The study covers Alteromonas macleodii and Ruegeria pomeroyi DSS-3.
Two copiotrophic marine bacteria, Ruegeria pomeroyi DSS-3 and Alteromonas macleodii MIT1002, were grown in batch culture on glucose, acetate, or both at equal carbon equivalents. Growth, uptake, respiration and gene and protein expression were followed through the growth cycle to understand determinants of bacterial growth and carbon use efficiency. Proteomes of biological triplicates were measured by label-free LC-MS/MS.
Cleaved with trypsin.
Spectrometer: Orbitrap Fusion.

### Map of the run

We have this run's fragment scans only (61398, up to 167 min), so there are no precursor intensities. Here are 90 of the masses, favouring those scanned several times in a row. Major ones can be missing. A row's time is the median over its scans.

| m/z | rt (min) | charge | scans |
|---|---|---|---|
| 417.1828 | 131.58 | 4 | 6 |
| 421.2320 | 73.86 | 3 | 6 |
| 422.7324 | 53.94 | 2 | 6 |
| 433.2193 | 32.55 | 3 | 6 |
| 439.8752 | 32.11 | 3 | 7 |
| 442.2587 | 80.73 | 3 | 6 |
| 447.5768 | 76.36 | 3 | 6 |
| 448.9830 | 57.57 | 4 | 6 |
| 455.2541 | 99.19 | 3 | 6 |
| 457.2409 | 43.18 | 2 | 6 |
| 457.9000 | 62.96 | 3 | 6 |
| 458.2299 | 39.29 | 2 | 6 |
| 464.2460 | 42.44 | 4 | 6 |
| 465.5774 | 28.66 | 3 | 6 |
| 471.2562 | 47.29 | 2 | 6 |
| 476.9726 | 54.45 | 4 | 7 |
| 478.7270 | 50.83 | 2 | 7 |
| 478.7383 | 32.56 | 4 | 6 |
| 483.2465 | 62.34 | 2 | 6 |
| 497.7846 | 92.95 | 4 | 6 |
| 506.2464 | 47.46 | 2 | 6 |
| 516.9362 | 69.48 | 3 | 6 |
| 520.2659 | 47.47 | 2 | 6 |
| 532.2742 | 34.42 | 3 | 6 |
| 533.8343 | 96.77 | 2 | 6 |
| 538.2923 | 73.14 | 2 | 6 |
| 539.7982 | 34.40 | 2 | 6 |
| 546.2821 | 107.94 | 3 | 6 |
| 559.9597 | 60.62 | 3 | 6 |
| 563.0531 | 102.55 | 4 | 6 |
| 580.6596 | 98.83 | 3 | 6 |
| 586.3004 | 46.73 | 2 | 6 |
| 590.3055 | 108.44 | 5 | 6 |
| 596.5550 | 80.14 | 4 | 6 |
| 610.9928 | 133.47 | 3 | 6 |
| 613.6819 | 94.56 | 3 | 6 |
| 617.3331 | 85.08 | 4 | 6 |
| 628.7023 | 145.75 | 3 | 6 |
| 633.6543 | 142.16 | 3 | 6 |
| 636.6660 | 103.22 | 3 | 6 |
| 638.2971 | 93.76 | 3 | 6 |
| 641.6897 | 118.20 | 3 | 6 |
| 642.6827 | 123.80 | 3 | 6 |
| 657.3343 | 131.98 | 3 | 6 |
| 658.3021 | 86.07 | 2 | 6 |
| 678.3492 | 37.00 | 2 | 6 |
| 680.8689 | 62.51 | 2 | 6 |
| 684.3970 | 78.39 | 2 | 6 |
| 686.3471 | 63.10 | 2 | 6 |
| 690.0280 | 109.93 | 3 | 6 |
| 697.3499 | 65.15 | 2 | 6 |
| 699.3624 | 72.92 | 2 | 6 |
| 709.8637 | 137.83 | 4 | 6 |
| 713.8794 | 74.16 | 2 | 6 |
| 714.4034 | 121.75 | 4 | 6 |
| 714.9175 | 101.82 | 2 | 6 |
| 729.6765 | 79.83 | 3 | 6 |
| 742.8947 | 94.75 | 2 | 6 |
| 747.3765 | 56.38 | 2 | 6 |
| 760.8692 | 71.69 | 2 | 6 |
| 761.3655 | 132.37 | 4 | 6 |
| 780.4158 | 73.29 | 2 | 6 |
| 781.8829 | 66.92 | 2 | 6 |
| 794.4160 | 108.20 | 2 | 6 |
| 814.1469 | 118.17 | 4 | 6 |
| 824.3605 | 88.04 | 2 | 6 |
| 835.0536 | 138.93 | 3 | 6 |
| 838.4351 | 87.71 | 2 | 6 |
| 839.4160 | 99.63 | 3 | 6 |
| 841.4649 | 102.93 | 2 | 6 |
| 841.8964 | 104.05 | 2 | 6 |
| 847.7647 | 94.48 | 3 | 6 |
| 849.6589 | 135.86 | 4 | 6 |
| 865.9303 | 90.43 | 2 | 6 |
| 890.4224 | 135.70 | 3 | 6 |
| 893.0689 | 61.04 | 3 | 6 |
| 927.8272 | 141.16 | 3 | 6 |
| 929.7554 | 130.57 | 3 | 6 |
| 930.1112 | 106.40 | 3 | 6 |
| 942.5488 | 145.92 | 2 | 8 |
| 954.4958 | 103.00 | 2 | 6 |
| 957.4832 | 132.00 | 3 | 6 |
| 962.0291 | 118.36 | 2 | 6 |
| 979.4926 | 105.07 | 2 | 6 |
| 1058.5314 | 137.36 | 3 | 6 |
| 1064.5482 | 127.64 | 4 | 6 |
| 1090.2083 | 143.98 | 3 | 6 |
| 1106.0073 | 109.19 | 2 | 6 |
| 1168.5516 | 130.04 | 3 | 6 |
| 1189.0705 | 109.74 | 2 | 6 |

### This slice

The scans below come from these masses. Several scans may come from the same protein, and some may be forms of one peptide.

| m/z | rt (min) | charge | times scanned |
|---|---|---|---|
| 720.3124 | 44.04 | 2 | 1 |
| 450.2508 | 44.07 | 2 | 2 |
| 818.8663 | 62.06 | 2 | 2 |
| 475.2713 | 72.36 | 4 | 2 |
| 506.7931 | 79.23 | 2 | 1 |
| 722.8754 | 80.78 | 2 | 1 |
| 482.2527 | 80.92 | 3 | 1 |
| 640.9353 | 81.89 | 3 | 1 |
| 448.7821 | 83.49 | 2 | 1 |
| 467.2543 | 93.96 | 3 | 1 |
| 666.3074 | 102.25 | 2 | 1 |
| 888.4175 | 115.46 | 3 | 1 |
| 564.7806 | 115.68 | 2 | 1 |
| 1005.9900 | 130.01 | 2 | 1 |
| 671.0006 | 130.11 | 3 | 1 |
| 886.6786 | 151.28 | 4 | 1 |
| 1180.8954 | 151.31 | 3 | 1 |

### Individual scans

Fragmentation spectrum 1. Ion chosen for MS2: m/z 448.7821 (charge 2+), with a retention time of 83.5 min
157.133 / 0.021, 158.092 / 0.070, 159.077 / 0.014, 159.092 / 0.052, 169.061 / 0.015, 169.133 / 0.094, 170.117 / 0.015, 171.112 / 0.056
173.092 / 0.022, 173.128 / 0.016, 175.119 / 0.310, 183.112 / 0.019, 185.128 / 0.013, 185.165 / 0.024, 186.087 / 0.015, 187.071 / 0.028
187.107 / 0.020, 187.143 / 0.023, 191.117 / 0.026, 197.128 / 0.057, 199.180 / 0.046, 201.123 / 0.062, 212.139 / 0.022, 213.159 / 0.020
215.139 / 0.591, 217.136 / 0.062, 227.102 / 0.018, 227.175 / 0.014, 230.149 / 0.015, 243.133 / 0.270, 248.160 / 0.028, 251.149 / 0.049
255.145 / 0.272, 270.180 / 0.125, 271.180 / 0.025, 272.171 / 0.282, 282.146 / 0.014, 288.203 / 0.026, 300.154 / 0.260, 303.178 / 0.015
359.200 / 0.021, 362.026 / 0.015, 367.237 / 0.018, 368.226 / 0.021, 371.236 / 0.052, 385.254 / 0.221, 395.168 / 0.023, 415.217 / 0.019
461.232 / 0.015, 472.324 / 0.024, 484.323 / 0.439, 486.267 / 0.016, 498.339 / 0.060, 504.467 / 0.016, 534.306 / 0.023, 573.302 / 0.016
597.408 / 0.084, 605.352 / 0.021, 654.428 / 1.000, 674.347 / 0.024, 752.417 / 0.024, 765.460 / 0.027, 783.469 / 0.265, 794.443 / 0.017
Fragment assignments: 175.119 (y1), 272.171 (y2), 385.254 (y3), 484.323 (y4), 597.408 (y5), 654.428 (y6), 783.469 (y7), 243.133 (b2), 300.154 (b3), 158.092 (y1-NH3), 255.145 (y2-NH3), 368.226 (y3-NH3), 765.460 (y7-H2O), 282.146 (b3-H2O), 215.139 (a2), 159.077 (internal EG-CO), 169.061 (internal EG-H2O), 171.112 (internal GL), 185.165 (internal LV-CO), 187.071 (internal EG), 213.159 (internal LV), 270.180 (internal GLV)
Top candidate: LEGLVIPR
Confidence: 99%

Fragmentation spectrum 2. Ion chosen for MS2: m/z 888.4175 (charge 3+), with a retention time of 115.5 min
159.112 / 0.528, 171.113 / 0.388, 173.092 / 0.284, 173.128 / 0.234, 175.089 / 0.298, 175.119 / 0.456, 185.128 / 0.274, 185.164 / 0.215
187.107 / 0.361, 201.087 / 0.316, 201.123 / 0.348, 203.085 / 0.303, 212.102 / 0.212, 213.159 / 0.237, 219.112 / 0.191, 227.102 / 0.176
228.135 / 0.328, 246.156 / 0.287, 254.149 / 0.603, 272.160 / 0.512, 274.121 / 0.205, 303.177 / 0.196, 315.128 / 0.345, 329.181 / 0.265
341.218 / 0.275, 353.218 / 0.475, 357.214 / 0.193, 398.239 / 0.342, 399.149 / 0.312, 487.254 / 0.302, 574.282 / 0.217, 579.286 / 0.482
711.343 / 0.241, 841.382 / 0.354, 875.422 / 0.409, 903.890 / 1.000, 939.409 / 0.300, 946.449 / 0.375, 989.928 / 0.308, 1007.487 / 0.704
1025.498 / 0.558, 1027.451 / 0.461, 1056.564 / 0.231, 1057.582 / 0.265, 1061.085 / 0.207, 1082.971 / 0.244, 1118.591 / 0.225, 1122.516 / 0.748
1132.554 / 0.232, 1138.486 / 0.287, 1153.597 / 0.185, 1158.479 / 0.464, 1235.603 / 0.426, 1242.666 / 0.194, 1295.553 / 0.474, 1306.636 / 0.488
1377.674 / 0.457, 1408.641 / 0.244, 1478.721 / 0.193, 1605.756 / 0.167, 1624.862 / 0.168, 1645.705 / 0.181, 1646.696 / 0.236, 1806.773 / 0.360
Fragment assignments: 175.119 (y1), 246.156 (y2), 579.286 (y5), 841.382 (y7), 1027.451 (y9), 1158.479 (y10), 1295.553 (y11), 1408.641 (y12), 1806.773 (y16), 903.890 (y16^2+), 939.409 (y17^2+), 989.928 (y18^2+), 1082.971 (y19^2+), 171.113 (b2), 272.160 (b3), 1138.486 (y20-NH3^2+), 254.149 (b3-H2O), 353.218 (b4-H2O), 329.181 (internal TVQ), 399.149 (internal PEGD)
Top candidate: AVTVQWTAPEGDIHMADFDGFEAR
Confidence: 90%
Apparently also in the isolation window: SVLGLDSMLVGYANDDDAIHSPNEK/3 at m/z 887.42, with 187.107 (b2), 357.214 (b4), 487.254 (y4), 574.282 (y5), 711.343 (y6), 1645.705 (y15)

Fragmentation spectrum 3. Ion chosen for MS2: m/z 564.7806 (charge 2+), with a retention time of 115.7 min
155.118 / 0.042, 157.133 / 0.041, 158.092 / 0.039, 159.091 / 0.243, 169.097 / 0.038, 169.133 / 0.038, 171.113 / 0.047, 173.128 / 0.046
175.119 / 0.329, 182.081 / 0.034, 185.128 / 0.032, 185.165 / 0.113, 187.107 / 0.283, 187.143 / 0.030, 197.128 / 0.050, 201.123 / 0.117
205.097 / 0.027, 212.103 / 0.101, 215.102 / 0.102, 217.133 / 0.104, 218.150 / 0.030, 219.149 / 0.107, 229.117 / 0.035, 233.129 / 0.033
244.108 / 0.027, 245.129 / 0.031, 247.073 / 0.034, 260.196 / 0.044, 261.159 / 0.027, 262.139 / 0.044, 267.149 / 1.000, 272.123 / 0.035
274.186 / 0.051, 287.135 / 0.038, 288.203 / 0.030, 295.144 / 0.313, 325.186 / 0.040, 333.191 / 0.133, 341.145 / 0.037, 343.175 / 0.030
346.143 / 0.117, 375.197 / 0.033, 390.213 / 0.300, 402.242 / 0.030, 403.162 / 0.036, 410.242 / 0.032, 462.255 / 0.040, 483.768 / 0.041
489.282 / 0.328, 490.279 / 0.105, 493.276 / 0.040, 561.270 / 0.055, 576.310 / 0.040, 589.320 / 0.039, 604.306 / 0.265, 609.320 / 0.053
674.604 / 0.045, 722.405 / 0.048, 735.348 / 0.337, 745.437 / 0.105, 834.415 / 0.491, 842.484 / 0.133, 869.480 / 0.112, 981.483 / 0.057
Fragment assignments: 333.191 (y2), 390.213 (y3), 489.282 (y4), 604.306 (y5), 735.348 (y6), 834.415 (y7), 981.483 (y8), 295.144 (b2), 267.149 (a2), 187.107 (internal DV-CO), 215.102 (internal DV), 244.108 (internal GW), 247.073 (internal MD), 272.123 (internal DVG), 343.175 (internal VGW), 346.143 (internal VMD), 403.162 (internal MDVG), 159.091 (immonium W)
Top candidate: FFVMDVGWK
Confidence: 99%

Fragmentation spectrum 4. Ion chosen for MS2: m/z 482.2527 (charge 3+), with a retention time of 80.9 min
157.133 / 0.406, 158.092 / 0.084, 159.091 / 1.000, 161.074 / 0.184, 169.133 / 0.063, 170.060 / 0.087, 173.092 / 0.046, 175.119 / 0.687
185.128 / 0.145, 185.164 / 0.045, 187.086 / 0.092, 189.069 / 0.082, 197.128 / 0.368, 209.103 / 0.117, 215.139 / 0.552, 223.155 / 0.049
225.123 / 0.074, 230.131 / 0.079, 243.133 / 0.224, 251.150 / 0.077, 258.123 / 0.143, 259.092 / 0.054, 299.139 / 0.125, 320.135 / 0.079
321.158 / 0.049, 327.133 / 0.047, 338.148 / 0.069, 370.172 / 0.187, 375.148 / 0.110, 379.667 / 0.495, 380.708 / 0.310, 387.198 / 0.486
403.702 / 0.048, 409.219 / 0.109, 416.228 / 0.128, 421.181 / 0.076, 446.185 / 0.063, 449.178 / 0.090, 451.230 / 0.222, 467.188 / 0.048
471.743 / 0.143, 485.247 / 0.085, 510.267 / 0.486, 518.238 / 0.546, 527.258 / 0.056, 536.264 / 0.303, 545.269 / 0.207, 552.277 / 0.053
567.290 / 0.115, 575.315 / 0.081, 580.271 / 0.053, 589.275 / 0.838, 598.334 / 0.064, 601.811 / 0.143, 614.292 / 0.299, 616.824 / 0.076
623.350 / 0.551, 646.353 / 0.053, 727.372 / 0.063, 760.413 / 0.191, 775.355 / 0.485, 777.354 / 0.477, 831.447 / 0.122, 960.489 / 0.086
Fragment assignments: 175.119 (y1), 409.219 (y3), 510.267 (y4), 623.350 (y5), 760.413 (y6), 380.708 (y6^2+), 831.447 (y7), 416.228 (y7^2+), 960.489 (y8), 545.269 (y9^2+), 601.811 (y10^2+), 243.133 (b2), 158.092 (y1-NH3), 321.158 (y2-NH3), 471.743 (y8-H2O^2+), 536.264 (y9-H2O^2+), 225.123 (b2-H2O), 215.139 (a2), 320.135 (internal EAH-H2O), 338.148 (internal EAH), 451.230 (internal EAHL), 467.188 (internal EEAH)
Top candidate: ELLEEAHLTAYR
Confidence: 99%
Apparently also in the isolation window: GMWAMPDR/2 at m/z 482.21, with 189.069 (b2), 375.148 (b3), 387.198 (y3), 446.185 (b4), 518.238 (y4), 589.275 (y5), 775.355 (y6)

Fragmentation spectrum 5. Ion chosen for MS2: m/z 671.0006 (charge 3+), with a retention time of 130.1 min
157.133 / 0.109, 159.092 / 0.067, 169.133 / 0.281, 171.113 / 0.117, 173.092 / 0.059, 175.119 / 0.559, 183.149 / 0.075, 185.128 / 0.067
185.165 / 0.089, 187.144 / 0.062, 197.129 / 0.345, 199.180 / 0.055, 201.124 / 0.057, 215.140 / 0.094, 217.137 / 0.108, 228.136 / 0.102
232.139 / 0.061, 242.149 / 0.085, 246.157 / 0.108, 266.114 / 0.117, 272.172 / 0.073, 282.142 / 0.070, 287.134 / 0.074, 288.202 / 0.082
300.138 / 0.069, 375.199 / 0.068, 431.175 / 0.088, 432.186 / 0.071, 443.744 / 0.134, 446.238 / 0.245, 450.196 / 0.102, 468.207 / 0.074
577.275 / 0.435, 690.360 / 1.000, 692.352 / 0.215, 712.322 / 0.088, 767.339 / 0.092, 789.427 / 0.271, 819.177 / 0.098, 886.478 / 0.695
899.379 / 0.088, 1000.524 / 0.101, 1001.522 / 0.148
Fragment assignments: 175.119 (y1), 375.199 (y3), 446.238 (y4), 577.275 (y5), 690.360 (y6), 789.427 (y7), 886.478 (y8), 443.744 (y8^2+), 1000.524 (y9), 468.207 (b5), 767.339 (b8), 287.134 (y2-NH3), 266.114 (b3-H2O), 450.196 (b5-H2O), 169.133 (internal PV-CO), 197.129 (internal PV), 228.136 (internal IN), 282.142 (internal PPS), 300.138 (internal PMA), 431.175 (internal PMAM)
Top candidate: EGPPSPMAMINPVIMAAER
Confidence: 99%

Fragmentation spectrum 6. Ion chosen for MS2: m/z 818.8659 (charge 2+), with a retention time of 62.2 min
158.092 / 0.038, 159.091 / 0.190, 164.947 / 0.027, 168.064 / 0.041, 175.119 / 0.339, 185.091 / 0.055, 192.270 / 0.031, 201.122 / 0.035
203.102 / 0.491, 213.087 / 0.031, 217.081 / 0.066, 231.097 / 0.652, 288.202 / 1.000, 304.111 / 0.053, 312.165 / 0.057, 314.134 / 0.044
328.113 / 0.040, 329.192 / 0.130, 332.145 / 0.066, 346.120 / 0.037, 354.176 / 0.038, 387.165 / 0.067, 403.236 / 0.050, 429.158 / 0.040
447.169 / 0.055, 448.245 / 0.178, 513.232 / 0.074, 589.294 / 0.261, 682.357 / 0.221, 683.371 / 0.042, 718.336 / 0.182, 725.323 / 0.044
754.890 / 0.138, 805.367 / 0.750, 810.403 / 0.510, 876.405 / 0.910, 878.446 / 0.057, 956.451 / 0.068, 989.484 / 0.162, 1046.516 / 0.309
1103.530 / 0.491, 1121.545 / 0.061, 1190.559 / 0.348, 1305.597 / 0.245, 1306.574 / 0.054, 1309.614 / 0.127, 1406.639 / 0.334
Fragment assignments: 175.119 (y1), 288.202 (y2), 589.294 (y5), 718.336 (y6), 805.367 (y7), 876.405 (y8), 989.484 (y9), 1046.516 (y10), 1103.530 (y11), 1190.559 (y12), 1305.597 (y13), 1406.639 (y14), 231.097 (b2), 332.145 (b3), 447.169 (b4), 158.092 (y1-NH3), 213.087 (b2-H2O), 314.134 (b3-H2O), 429.158 (b4-H2O), 203.102 (a2), 217.081 (internal TD), 304.111 (internal TDS)
Top candidate: TETDSGGLASEGEDIR
Confidence: 99%

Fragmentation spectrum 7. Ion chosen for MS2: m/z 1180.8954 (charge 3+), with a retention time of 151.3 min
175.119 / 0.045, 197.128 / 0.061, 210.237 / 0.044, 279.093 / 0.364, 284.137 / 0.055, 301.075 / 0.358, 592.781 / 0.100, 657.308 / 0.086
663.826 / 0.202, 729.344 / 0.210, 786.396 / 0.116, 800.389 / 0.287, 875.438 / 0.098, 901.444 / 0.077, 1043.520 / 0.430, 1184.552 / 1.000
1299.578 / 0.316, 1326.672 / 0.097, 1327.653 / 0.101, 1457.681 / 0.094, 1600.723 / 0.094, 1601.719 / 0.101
Fragment assignments: 175.119 (y1), 800.389 (y7), 901.444 (y8), 1184.552 (y11), 592.781 (y11^2+), 1299.578 (y12), 1600.723 (y15), 197.128 (b2), 875.438 (b8), 1043.520 (b10), 1457.681 (b13), 284.137 (internal PW), 657.308 (internal PWMLE), 1601.719 (y15 M+1)
Top candidate: VPVYMIGDPAPWMLEAVAGMIDPGETPEQAAER
Confidence: 90%

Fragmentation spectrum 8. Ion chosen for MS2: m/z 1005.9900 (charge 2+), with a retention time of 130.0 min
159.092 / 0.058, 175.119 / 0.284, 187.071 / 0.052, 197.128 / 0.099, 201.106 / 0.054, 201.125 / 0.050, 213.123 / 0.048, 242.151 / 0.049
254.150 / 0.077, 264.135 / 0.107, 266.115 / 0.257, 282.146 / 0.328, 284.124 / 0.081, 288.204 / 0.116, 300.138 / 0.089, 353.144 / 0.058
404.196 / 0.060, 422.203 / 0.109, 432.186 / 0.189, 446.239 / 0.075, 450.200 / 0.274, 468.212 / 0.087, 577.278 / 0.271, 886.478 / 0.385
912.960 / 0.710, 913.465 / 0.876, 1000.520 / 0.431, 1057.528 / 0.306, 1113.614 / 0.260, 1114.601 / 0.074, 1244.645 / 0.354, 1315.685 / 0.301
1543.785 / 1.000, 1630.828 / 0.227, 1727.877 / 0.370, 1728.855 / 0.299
Same neutral mass as scan 5, in a different charge state and at about the same time. The peaks in common include that scan's b5, y1, y4, y5, y8 and y9.
Fragment assignments: 175.119 (y1), 446.239 (y4), 577.278 (y5), 886.478 (y8), 1000.520 (y9), 1113.614 (y10), 1244.645 (y11), 1315.685 (y12), 1543.785 (y14), 1630.828 (y15), 1727.877 (y16), 912.960 (y17^2+), 187.071 (b2), 284.124 (b3), 468.212 (b5), 266.115 (b3-H2O), 450.200 (b5-H2O), 197.128 (internal PV), 264.135 (internal PPS-H2O), 282.146 (internal PPS), 300.138 (internal PMA), 913.465 (y17^2+ M+1)
Top candidate: EGPPSPMAMINPVIMAAER
Confidence: 99%

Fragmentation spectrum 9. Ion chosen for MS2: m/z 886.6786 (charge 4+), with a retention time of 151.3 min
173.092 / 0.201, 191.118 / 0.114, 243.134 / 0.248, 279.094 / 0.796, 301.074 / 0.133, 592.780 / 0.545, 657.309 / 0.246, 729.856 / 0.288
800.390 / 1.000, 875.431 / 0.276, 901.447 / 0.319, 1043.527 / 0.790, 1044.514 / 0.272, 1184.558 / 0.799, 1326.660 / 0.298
Fragment assignments: 800.390 (y7), 901.447 (y8), 1184.558 (y11), 592.780 (y11^2+), 875.431 (b8), 1043.527 (b10), 1326.660 (b12), 243.134 (internal LE), 657.309 (internal PWMLE)
Top candidate: VPVYMIGDPAPWMLEAVAGMIDPGETPEQAAER at M+3
Confidence: 60%

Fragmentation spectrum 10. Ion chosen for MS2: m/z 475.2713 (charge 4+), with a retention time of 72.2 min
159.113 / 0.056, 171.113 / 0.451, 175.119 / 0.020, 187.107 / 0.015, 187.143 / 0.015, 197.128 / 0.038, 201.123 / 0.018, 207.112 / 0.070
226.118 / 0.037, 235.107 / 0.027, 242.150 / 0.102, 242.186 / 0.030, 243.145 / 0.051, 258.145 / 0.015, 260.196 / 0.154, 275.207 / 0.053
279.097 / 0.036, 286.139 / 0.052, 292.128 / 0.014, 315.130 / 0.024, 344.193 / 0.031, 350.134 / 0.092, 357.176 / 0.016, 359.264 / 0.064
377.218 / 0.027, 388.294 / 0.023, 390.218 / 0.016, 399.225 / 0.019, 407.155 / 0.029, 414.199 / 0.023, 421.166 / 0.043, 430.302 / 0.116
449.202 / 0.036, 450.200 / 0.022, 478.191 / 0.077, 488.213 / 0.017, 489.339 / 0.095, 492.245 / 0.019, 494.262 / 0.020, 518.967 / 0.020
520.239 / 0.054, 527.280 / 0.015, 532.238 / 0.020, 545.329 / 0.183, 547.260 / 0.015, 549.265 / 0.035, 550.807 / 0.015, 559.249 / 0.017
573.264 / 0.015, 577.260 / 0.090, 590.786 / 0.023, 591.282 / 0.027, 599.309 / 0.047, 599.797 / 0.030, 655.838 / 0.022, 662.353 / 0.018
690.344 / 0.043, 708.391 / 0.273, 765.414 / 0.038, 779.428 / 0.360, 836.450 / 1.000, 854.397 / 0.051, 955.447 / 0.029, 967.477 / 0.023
Fragment assignments: nothing assigned
Top candidate: unassigned

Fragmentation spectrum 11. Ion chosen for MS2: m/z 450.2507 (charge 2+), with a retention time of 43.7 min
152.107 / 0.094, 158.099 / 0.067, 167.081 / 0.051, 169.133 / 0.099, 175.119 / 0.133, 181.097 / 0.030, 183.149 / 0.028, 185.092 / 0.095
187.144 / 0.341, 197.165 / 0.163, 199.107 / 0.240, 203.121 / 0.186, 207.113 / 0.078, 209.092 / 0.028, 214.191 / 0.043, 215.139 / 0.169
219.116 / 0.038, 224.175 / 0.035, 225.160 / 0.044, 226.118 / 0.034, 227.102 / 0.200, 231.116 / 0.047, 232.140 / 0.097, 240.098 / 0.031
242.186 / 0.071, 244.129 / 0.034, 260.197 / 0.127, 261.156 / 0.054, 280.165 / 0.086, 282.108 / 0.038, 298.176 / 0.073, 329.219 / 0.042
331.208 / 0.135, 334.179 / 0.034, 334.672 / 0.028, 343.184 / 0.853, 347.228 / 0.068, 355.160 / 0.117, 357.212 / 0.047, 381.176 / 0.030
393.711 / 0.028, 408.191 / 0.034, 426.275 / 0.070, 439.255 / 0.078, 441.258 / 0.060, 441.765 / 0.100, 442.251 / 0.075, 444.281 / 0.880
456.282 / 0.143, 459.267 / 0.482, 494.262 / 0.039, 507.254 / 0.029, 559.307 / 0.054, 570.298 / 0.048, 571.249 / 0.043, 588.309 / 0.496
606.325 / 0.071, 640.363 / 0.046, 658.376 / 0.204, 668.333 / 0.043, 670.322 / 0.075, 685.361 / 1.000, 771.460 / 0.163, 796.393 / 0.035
Fragment assignments: 175.119 (y1), 232.140 (y2), 331.208 (y3), 459.267 (y4), 588.309 (y5), 685.361 (y6), 343.184 (y6^2+), 393.711 (y7^2+), 215.139 (b2), 441.258 (y4-H2O), 570.298 (y5-H2O), 668.333 (y6-NH3), 334.179 (y6-H2O^2+), 334.672 (y6-NH3^2+), 187.144 (a2), 181.097 (internal TP-H2O), 199.107 (internal TP), 209.092 (internal PE-H2O), 227.102 (internal PE), 355.160 (internal PEQ)
Top candidate: LTPEQVGR
Confidence: 99%
Apparently also in the isolation window: KIVDPSIK/2 at m/z 450.28, with 242.186 (b2), 260.197 (y2), 347.228 (y3), 444.281 (y4), 456.282 (b4), 559.307 (y5), 640.363 (b6), 658.376 (y6), 771.460 (y7)

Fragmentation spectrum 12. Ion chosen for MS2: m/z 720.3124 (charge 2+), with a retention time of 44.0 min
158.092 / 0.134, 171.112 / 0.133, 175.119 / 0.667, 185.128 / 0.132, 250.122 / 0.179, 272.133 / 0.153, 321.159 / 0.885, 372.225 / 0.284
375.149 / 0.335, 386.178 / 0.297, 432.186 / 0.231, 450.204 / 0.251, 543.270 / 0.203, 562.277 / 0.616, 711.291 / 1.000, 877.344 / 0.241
Fragment assignments: 175.119 (y1), 562.277 (y4), 386.178 (b3), 877.344 (b8), 158.092 (y1-NH3), 272.133 (y2-NH3), 711.291 (p-NH3^2+)
Top candidate: RNDGTMSDC[+57.0215]LNR at M+1
Confidence: 85%

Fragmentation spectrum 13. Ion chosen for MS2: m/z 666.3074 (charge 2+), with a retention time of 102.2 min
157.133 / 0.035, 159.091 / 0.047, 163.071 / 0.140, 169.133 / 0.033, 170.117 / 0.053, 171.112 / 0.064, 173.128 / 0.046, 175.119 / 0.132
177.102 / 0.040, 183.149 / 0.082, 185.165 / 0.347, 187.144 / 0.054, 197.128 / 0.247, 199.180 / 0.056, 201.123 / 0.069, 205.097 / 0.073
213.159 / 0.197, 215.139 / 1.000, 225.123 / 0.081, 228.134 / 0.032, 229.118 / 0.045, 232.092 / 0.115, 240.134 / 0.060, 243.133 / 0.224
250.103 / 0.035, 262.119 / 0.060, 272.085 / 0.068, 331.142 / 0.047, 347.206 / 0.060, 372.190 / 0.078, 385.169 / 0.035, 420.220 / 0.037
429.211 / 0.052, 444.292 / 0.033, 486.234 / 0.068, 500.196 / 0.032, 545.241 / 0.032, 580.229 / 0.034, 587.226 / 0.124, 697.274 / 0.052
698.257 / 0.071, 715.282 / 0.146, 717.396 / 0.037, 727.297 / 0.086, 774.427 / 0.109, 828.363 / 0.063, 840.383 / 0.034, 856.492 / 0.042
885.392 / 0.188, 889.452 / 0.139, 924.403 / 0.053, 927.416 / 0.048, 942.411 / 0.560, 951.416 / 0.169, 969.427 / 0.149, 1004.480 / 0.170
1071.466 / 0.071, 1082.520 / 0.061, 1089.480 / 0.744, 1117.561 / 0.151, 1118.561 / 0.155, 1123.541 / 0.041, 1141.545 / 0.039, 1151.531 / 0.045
Fragment assignments: nothing assigned
Top candidate: none found

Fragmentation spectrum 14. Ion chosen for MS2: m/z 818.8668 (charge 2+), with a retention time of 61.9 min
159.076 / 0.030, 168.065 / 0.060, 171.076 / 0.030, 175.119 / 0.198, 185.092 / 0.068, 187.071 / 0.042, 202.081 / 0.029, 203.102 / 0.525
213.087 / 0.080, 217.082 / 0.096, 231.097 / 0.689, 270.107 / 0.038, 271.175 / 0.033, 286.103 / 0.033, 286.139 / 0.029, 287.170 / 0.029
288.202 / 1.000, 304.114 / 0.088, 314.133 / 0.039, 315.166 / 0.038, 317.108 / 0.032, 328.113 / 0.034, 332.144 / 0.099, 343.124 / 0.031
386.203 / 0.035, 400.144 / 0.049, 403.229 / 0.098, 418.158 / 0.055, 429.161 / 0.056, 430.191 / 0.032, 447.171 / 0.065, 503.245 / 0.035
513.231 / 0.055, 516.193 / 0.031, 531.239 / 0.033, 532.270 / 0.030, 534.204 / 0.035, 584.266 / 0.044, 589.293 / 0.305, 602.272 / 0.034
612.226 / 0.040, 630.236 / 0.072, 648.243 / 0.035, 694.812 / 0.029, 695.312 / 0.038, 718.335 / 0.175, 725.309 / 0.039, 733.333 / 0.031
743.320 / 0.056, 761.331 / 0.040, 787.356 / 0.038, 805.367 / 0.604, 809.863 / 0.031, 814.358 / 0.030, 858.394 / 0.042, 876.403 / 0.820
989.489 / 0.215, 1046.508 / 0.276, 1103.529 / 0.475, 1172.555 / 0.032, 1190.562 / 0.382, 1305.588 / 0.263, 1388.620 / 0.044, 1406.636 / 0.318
The same precursor as scan 6 and at about the same time. The peaks in common include that scan's y7, y8, y9, y10, y11, y12, y13 and y14.
Fragment assignments: 175.119 (y1), 288.202 (y2), 403.229 (y3), 532.270 (y4), 589.293 (y5), 718.335 (y6), 805.367 (y7), 876.403 (y8), 989.489 (y9), 1046.508 (y10), 1103.529 (y11), 1190.562 (y12), 1305.588 (y13), 1406.636 (y14), 231.097 (b2), 332.144 (b3), 447.171 (b4), 534.204 (b5), 648.243 (b7), 761.331 (b8), 271.175 (y2-NH3), 386.203 (y3-NH3), 787.356 (y7-H2O), 858.394 (y8-H2O), 430.191 (y8-NH3^2+), 1172.555 (y12-H2O), 1388.620 (y14-H2O), 694.812 (y14-H2O^2+), 695.312 (y14-NH3^2+), 213.087 (b2-H2O), 314.133 (b3-H2O), 429.161 (b4-H2O), 516.193 (b5-H2O), 630.236 (b7-H2O), 743.320 (b8-H2O), 814.358 (b9-H2O), 203.102 (a2), 733.333 (a8), 809.863 (p-H2O^2+), 159.076 (internal AS), 187.071 (internal EG), 202.081 (internal SGG), 217.082 (internal TD), 286.103 (internal TDS-H2O), 304.114 (internal TDS), 315.166 (internal SGGL), 317.108 (internal DSGG)
Top candidate: TETDSGGLASEGEDIR
Confidence: 99%

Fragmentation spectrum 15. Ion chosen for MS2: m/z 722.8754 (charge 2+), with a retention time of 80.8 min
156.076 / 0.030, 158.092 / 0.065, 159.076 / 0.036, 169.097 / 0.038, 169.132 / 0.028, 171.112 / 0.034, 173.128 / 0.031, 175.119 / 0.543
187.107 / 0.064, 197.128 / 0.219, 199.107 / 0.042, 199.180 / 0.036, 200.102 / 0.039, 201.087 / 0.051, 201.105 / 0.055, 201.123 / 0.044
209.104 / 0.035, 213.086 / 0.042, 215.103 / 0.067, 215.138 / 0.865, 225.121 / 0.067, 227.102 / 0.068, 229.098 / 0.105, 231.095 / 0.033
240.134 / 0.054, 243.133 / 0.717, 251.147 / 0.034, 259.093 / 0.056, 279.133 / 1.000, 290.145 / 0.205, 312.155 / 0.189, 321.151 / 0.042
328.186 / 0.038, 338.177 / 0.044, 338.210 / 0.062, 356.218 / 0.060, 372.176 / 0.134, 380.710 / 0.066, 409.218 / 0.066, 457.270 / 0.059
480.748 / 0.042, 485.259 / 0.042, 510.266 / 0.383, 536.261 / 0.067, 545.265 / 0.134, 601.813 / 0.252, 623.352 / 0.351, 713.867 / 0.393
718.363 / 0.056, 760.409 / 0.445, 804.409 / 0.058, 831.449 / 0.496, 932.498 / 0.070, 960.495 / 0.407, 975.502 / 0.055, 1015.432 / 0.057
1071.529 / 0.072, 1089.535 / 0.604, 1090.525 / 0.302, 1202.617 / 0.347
The same neutral mass as scan 4, in a different charge state and at about the same time. Shared peaks include scan 4's y4, y5, y6, y6^2+, y7, y8, y9^2+ and y10^2+.
Fragment assignments: 175.119 (y1), 338.177 (y2), 409.218 (y3), 510.266 (y4), 623.352 (y5), 760.409 (y6), 380.710 (y6^2+), 831.449 (y7), 960.495 (y8), 480.748 (y8^2+), 1089.535 (y9), 545.265 (y9^2+), 1202.617 (y10), 601.813 (y10^2+), 243.133 (b2), 356.218 (b3), 485.259 (b4), 158.092 (y1-NH3), 321.151 (y2-NH3), 1071.529 (y9-H2O), 536.261 (y9-H2O^2+), 225.121 (b2-H2O), 338.210 (b3-H2O), 215.138 (a2), 713.867 (p-H2O^2+), 201.087 (internal EA), 209.104 (internal AH), 259.093 (internal EE), 372.176 (internal LEE)
Top candidate: ELLEEAHLTAYR
Confidence: 99%

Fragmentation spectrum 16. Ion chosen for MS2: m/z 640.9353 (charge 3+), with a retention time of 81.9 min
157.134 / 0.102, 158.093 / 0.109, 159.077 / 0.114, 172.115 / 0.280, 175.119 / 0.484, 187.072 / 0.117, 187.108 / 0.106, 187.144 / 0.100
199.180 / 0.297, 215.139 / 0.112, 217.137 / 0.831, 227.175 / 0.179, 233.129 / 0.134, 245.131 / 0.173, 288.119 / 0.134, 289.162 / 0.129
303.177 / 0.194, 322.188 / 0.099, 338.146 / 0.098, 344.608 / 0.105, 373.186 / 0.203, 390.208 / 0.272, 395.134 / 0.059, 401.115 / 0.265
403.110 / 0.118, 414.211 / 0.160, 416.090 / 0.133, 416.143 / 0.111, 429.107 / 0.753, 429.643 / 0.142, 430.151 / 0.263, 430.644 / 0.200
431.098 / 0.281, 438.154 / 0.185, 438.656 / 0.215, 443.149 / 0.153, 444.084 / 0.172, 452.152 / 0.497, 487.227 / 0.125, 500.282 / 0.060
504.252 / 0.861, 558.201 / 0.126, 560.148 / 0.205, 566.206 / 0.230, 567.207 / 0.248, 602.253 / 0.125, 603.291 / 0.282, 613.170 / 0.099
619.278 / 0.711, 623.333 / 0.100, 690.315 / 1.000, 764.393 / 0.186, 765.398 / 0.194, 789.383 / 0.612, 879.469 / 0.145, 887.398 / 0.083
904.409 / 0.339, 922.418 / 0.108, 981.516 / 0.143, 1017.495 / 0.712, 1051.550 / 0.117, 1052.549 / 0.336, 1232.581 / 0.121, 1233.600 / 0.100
Fragment assignments: nothing assigned
Top candidate: unassigned

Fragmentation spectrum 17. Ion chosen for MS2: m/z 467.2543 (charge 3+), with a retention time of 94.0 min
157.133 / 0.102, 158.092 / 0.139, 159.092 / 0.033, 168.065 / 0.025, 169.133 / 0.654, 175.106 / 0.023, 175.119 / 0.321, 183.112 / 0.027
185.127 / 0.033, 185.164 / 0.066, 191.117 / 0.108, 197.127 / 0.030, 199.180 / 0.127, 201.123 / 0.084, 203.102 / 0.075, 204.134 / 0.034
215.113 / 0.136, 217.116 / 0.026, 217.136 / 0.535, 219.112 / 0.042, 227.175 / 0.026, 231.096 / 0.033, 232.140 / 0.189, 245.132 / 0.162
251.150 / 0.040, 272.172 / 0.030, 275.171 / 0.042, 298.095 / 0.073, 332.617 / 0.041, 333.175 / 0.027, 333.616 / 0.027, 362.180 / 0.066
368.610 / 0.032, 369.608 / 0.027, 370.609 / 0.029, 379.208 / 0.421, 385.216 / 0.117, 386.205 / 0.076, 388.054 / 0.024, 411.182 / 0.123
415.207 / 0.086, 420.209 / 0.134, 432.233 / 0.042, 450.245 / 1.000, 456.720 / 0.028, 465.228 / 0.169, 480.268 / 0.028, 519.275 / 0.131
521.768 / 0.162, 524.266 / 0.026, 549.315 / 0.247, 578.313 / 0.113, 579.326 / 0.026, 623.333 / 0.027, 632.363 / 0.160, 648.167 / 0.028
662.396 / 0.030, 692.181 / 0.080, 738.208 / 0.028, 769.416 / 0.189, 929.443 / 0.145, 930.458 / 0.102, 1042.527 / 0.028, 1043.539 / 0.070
Fragment assignments: 333.175 (y3), 420.209 (y4), 519.275 (y5), 632.363 (y6), 769.416 (y7), 385.216 (y7^2+), 929.443 (y8), 465.228 (y8^2+), 1042.527 (y9), 521.768 (y9^2+), 578.313 (y10^2+), 245.132 (b2), 456.720 (y8-NH3^2+), 432.233 (b7-H2O^2+), 217.136 (a2), 411.182 (internal LC[+57.0215]H), 524.266 (internal ILC[+57.0215]H)
Top candidate: LMILC[+57.0215]HLVSGEK
Confidence: 99%

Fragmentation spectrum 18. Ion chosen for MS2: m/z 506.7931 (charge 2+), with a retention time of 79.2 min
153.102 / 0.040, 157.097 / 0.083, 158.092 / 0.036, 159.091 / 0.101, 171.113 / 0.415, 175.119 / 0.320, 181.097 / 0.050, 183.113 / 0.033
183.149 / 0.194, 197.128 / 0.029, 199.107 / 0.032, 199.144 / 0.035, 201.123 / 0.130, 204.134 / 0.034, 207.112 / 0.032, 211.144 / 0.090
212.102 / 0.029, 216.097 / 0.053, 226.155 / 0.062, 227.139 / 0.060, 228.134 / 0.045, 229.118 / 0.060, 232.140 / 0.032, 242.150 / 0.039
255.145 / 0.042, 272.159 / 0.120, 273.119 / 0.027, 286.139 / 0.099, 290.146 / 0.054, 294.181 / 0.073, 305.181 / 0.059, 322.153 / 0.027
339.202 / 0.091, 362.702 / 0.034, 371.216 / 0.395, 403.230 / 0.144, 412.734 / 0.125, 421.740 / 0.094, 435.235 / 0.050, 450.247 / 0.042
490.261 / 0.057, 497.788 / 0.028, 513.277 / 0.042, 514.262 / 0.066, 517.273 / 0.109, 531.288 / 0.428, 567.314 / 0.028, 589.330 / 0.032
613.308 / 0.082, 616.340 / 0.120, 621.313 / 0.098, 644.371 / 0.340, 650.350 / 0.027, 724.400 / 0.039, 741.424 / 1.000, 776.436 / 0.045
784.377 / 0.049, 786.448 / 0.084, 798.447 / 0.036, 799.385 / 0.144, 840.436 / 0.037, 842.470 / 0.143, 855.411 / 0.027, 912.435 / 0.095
Fragment assignments: 175.119 (y1), 290.146 (y2), 403.230 (y3), 531.288 (y4), 644.371 (y5), 741.424 (y6), 371.216 (y6^2+), 842.470 (y7), 421.740 (y7^2+), 171.113 (b2), 272.159 (b3), 158.092 (y1-NH3), 273.119 (y2-NH3), 513.277 (y4-H2O), 514.262 (y4-NH3), 724.400 (y6-NH3), 362.702 (y6-NH3^2+), 412.734 (y7-H2O^2+), 153.102 (b2-H2O), 497.788 (p-H2O^2+), 181.097 (internal TP-H2O), 183.149 (internal PL-CO), 199.107 (internal TP), 201.123 (internal LD-CO), 211.144 (internal PL), 229.118 (internal LD), 242.150 (internal LQ), 339.202 (internal PLQ), 567.314 (internal PLQLD)
Top candidate: GLTPLQLDR
Confidence: 99%
Apparently also in the isolation window: VGAYWYPR/2 at m/z 506.26, with 157.097 (b2), 228.134 (b3), 435.235 (y3), 621.313 (y4), 784.377 (y5), 855.411 (y6), 912.435 (y7)

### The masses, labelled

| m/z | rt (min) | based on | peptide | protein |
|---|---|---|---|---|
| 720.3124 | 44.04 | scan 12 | RNDGTMSDC[+57.0215]LNR at M+1 | trgB |
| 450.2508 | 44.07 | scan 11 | LTPEQVGR | trgB |
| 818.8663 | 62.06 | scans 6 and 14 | TETDSGGLASEGEDIR | trgB |
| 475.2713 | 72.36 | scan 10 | unlabelled | - |
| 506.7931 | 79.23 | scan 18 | GLTPLQLDR | trgB |
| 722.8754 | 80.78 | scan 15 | ELLEEAHLTAYR | trgB |
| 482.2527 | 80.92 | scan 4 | ELLEEAHLTAYR | trgB |
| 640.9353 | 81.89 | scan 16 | unlabelled | - |
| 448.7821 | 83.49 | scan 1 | LEGLVIPR | Transcriptional regulator SoxR (Q5LUR4) |
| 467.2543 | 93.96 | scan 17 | LMILC[+57.0215]HLVSGEK | Transcriptional regulator SoxR (Q5LUR4) |
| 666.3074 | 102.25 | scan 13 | unlabelled | - |
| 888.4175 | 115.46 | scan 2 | AVTVQWTAPEGDIHMADFDGFEAR | def-2 |
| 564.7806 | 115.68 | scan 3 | FFVMDVGWK | def-2 |
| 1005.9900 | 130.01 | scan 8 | EGPPSPMAMINPVIMAAER | def-2 |
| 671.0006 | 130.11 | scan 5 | EGPPSPMAMINPVIMAAER | def-2 |
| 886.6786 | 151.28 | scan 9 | VPVYMIGDPAPWMLEAVAGMIDPGETPEQAAER at M+3 (uncertain) | trgB, if the peptide is right |
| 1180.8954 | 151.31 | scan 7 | VPVYMIGDPAPWMLEAVAGMIDPGETPEQAAER | trgB |

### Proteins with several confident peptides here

- Scans 1 and 17: 2 peptides of Transcriptional regulator SoxR (SPO0989, Q5LUR4). These scans cover residues 55-66 and 91-98 of its 128 residues.
- Scans 2, 3, 5 and 8: 3 peptides of Peptide deformylase (def-2, Q5LNI6). These scans cover residues 56-83 and 107-130 of its 165 residues.
- Scans 4, 6, 7, 11, 12, 14, 15 and 18: 6 peptides of ADP-ribose pyrophosphatase (trgB, Q5LS50). These scans cover residues 65-73, 143-150, 204-215, 244-288 and 317-332 of its 371 residues. Scan 9 may belong here too.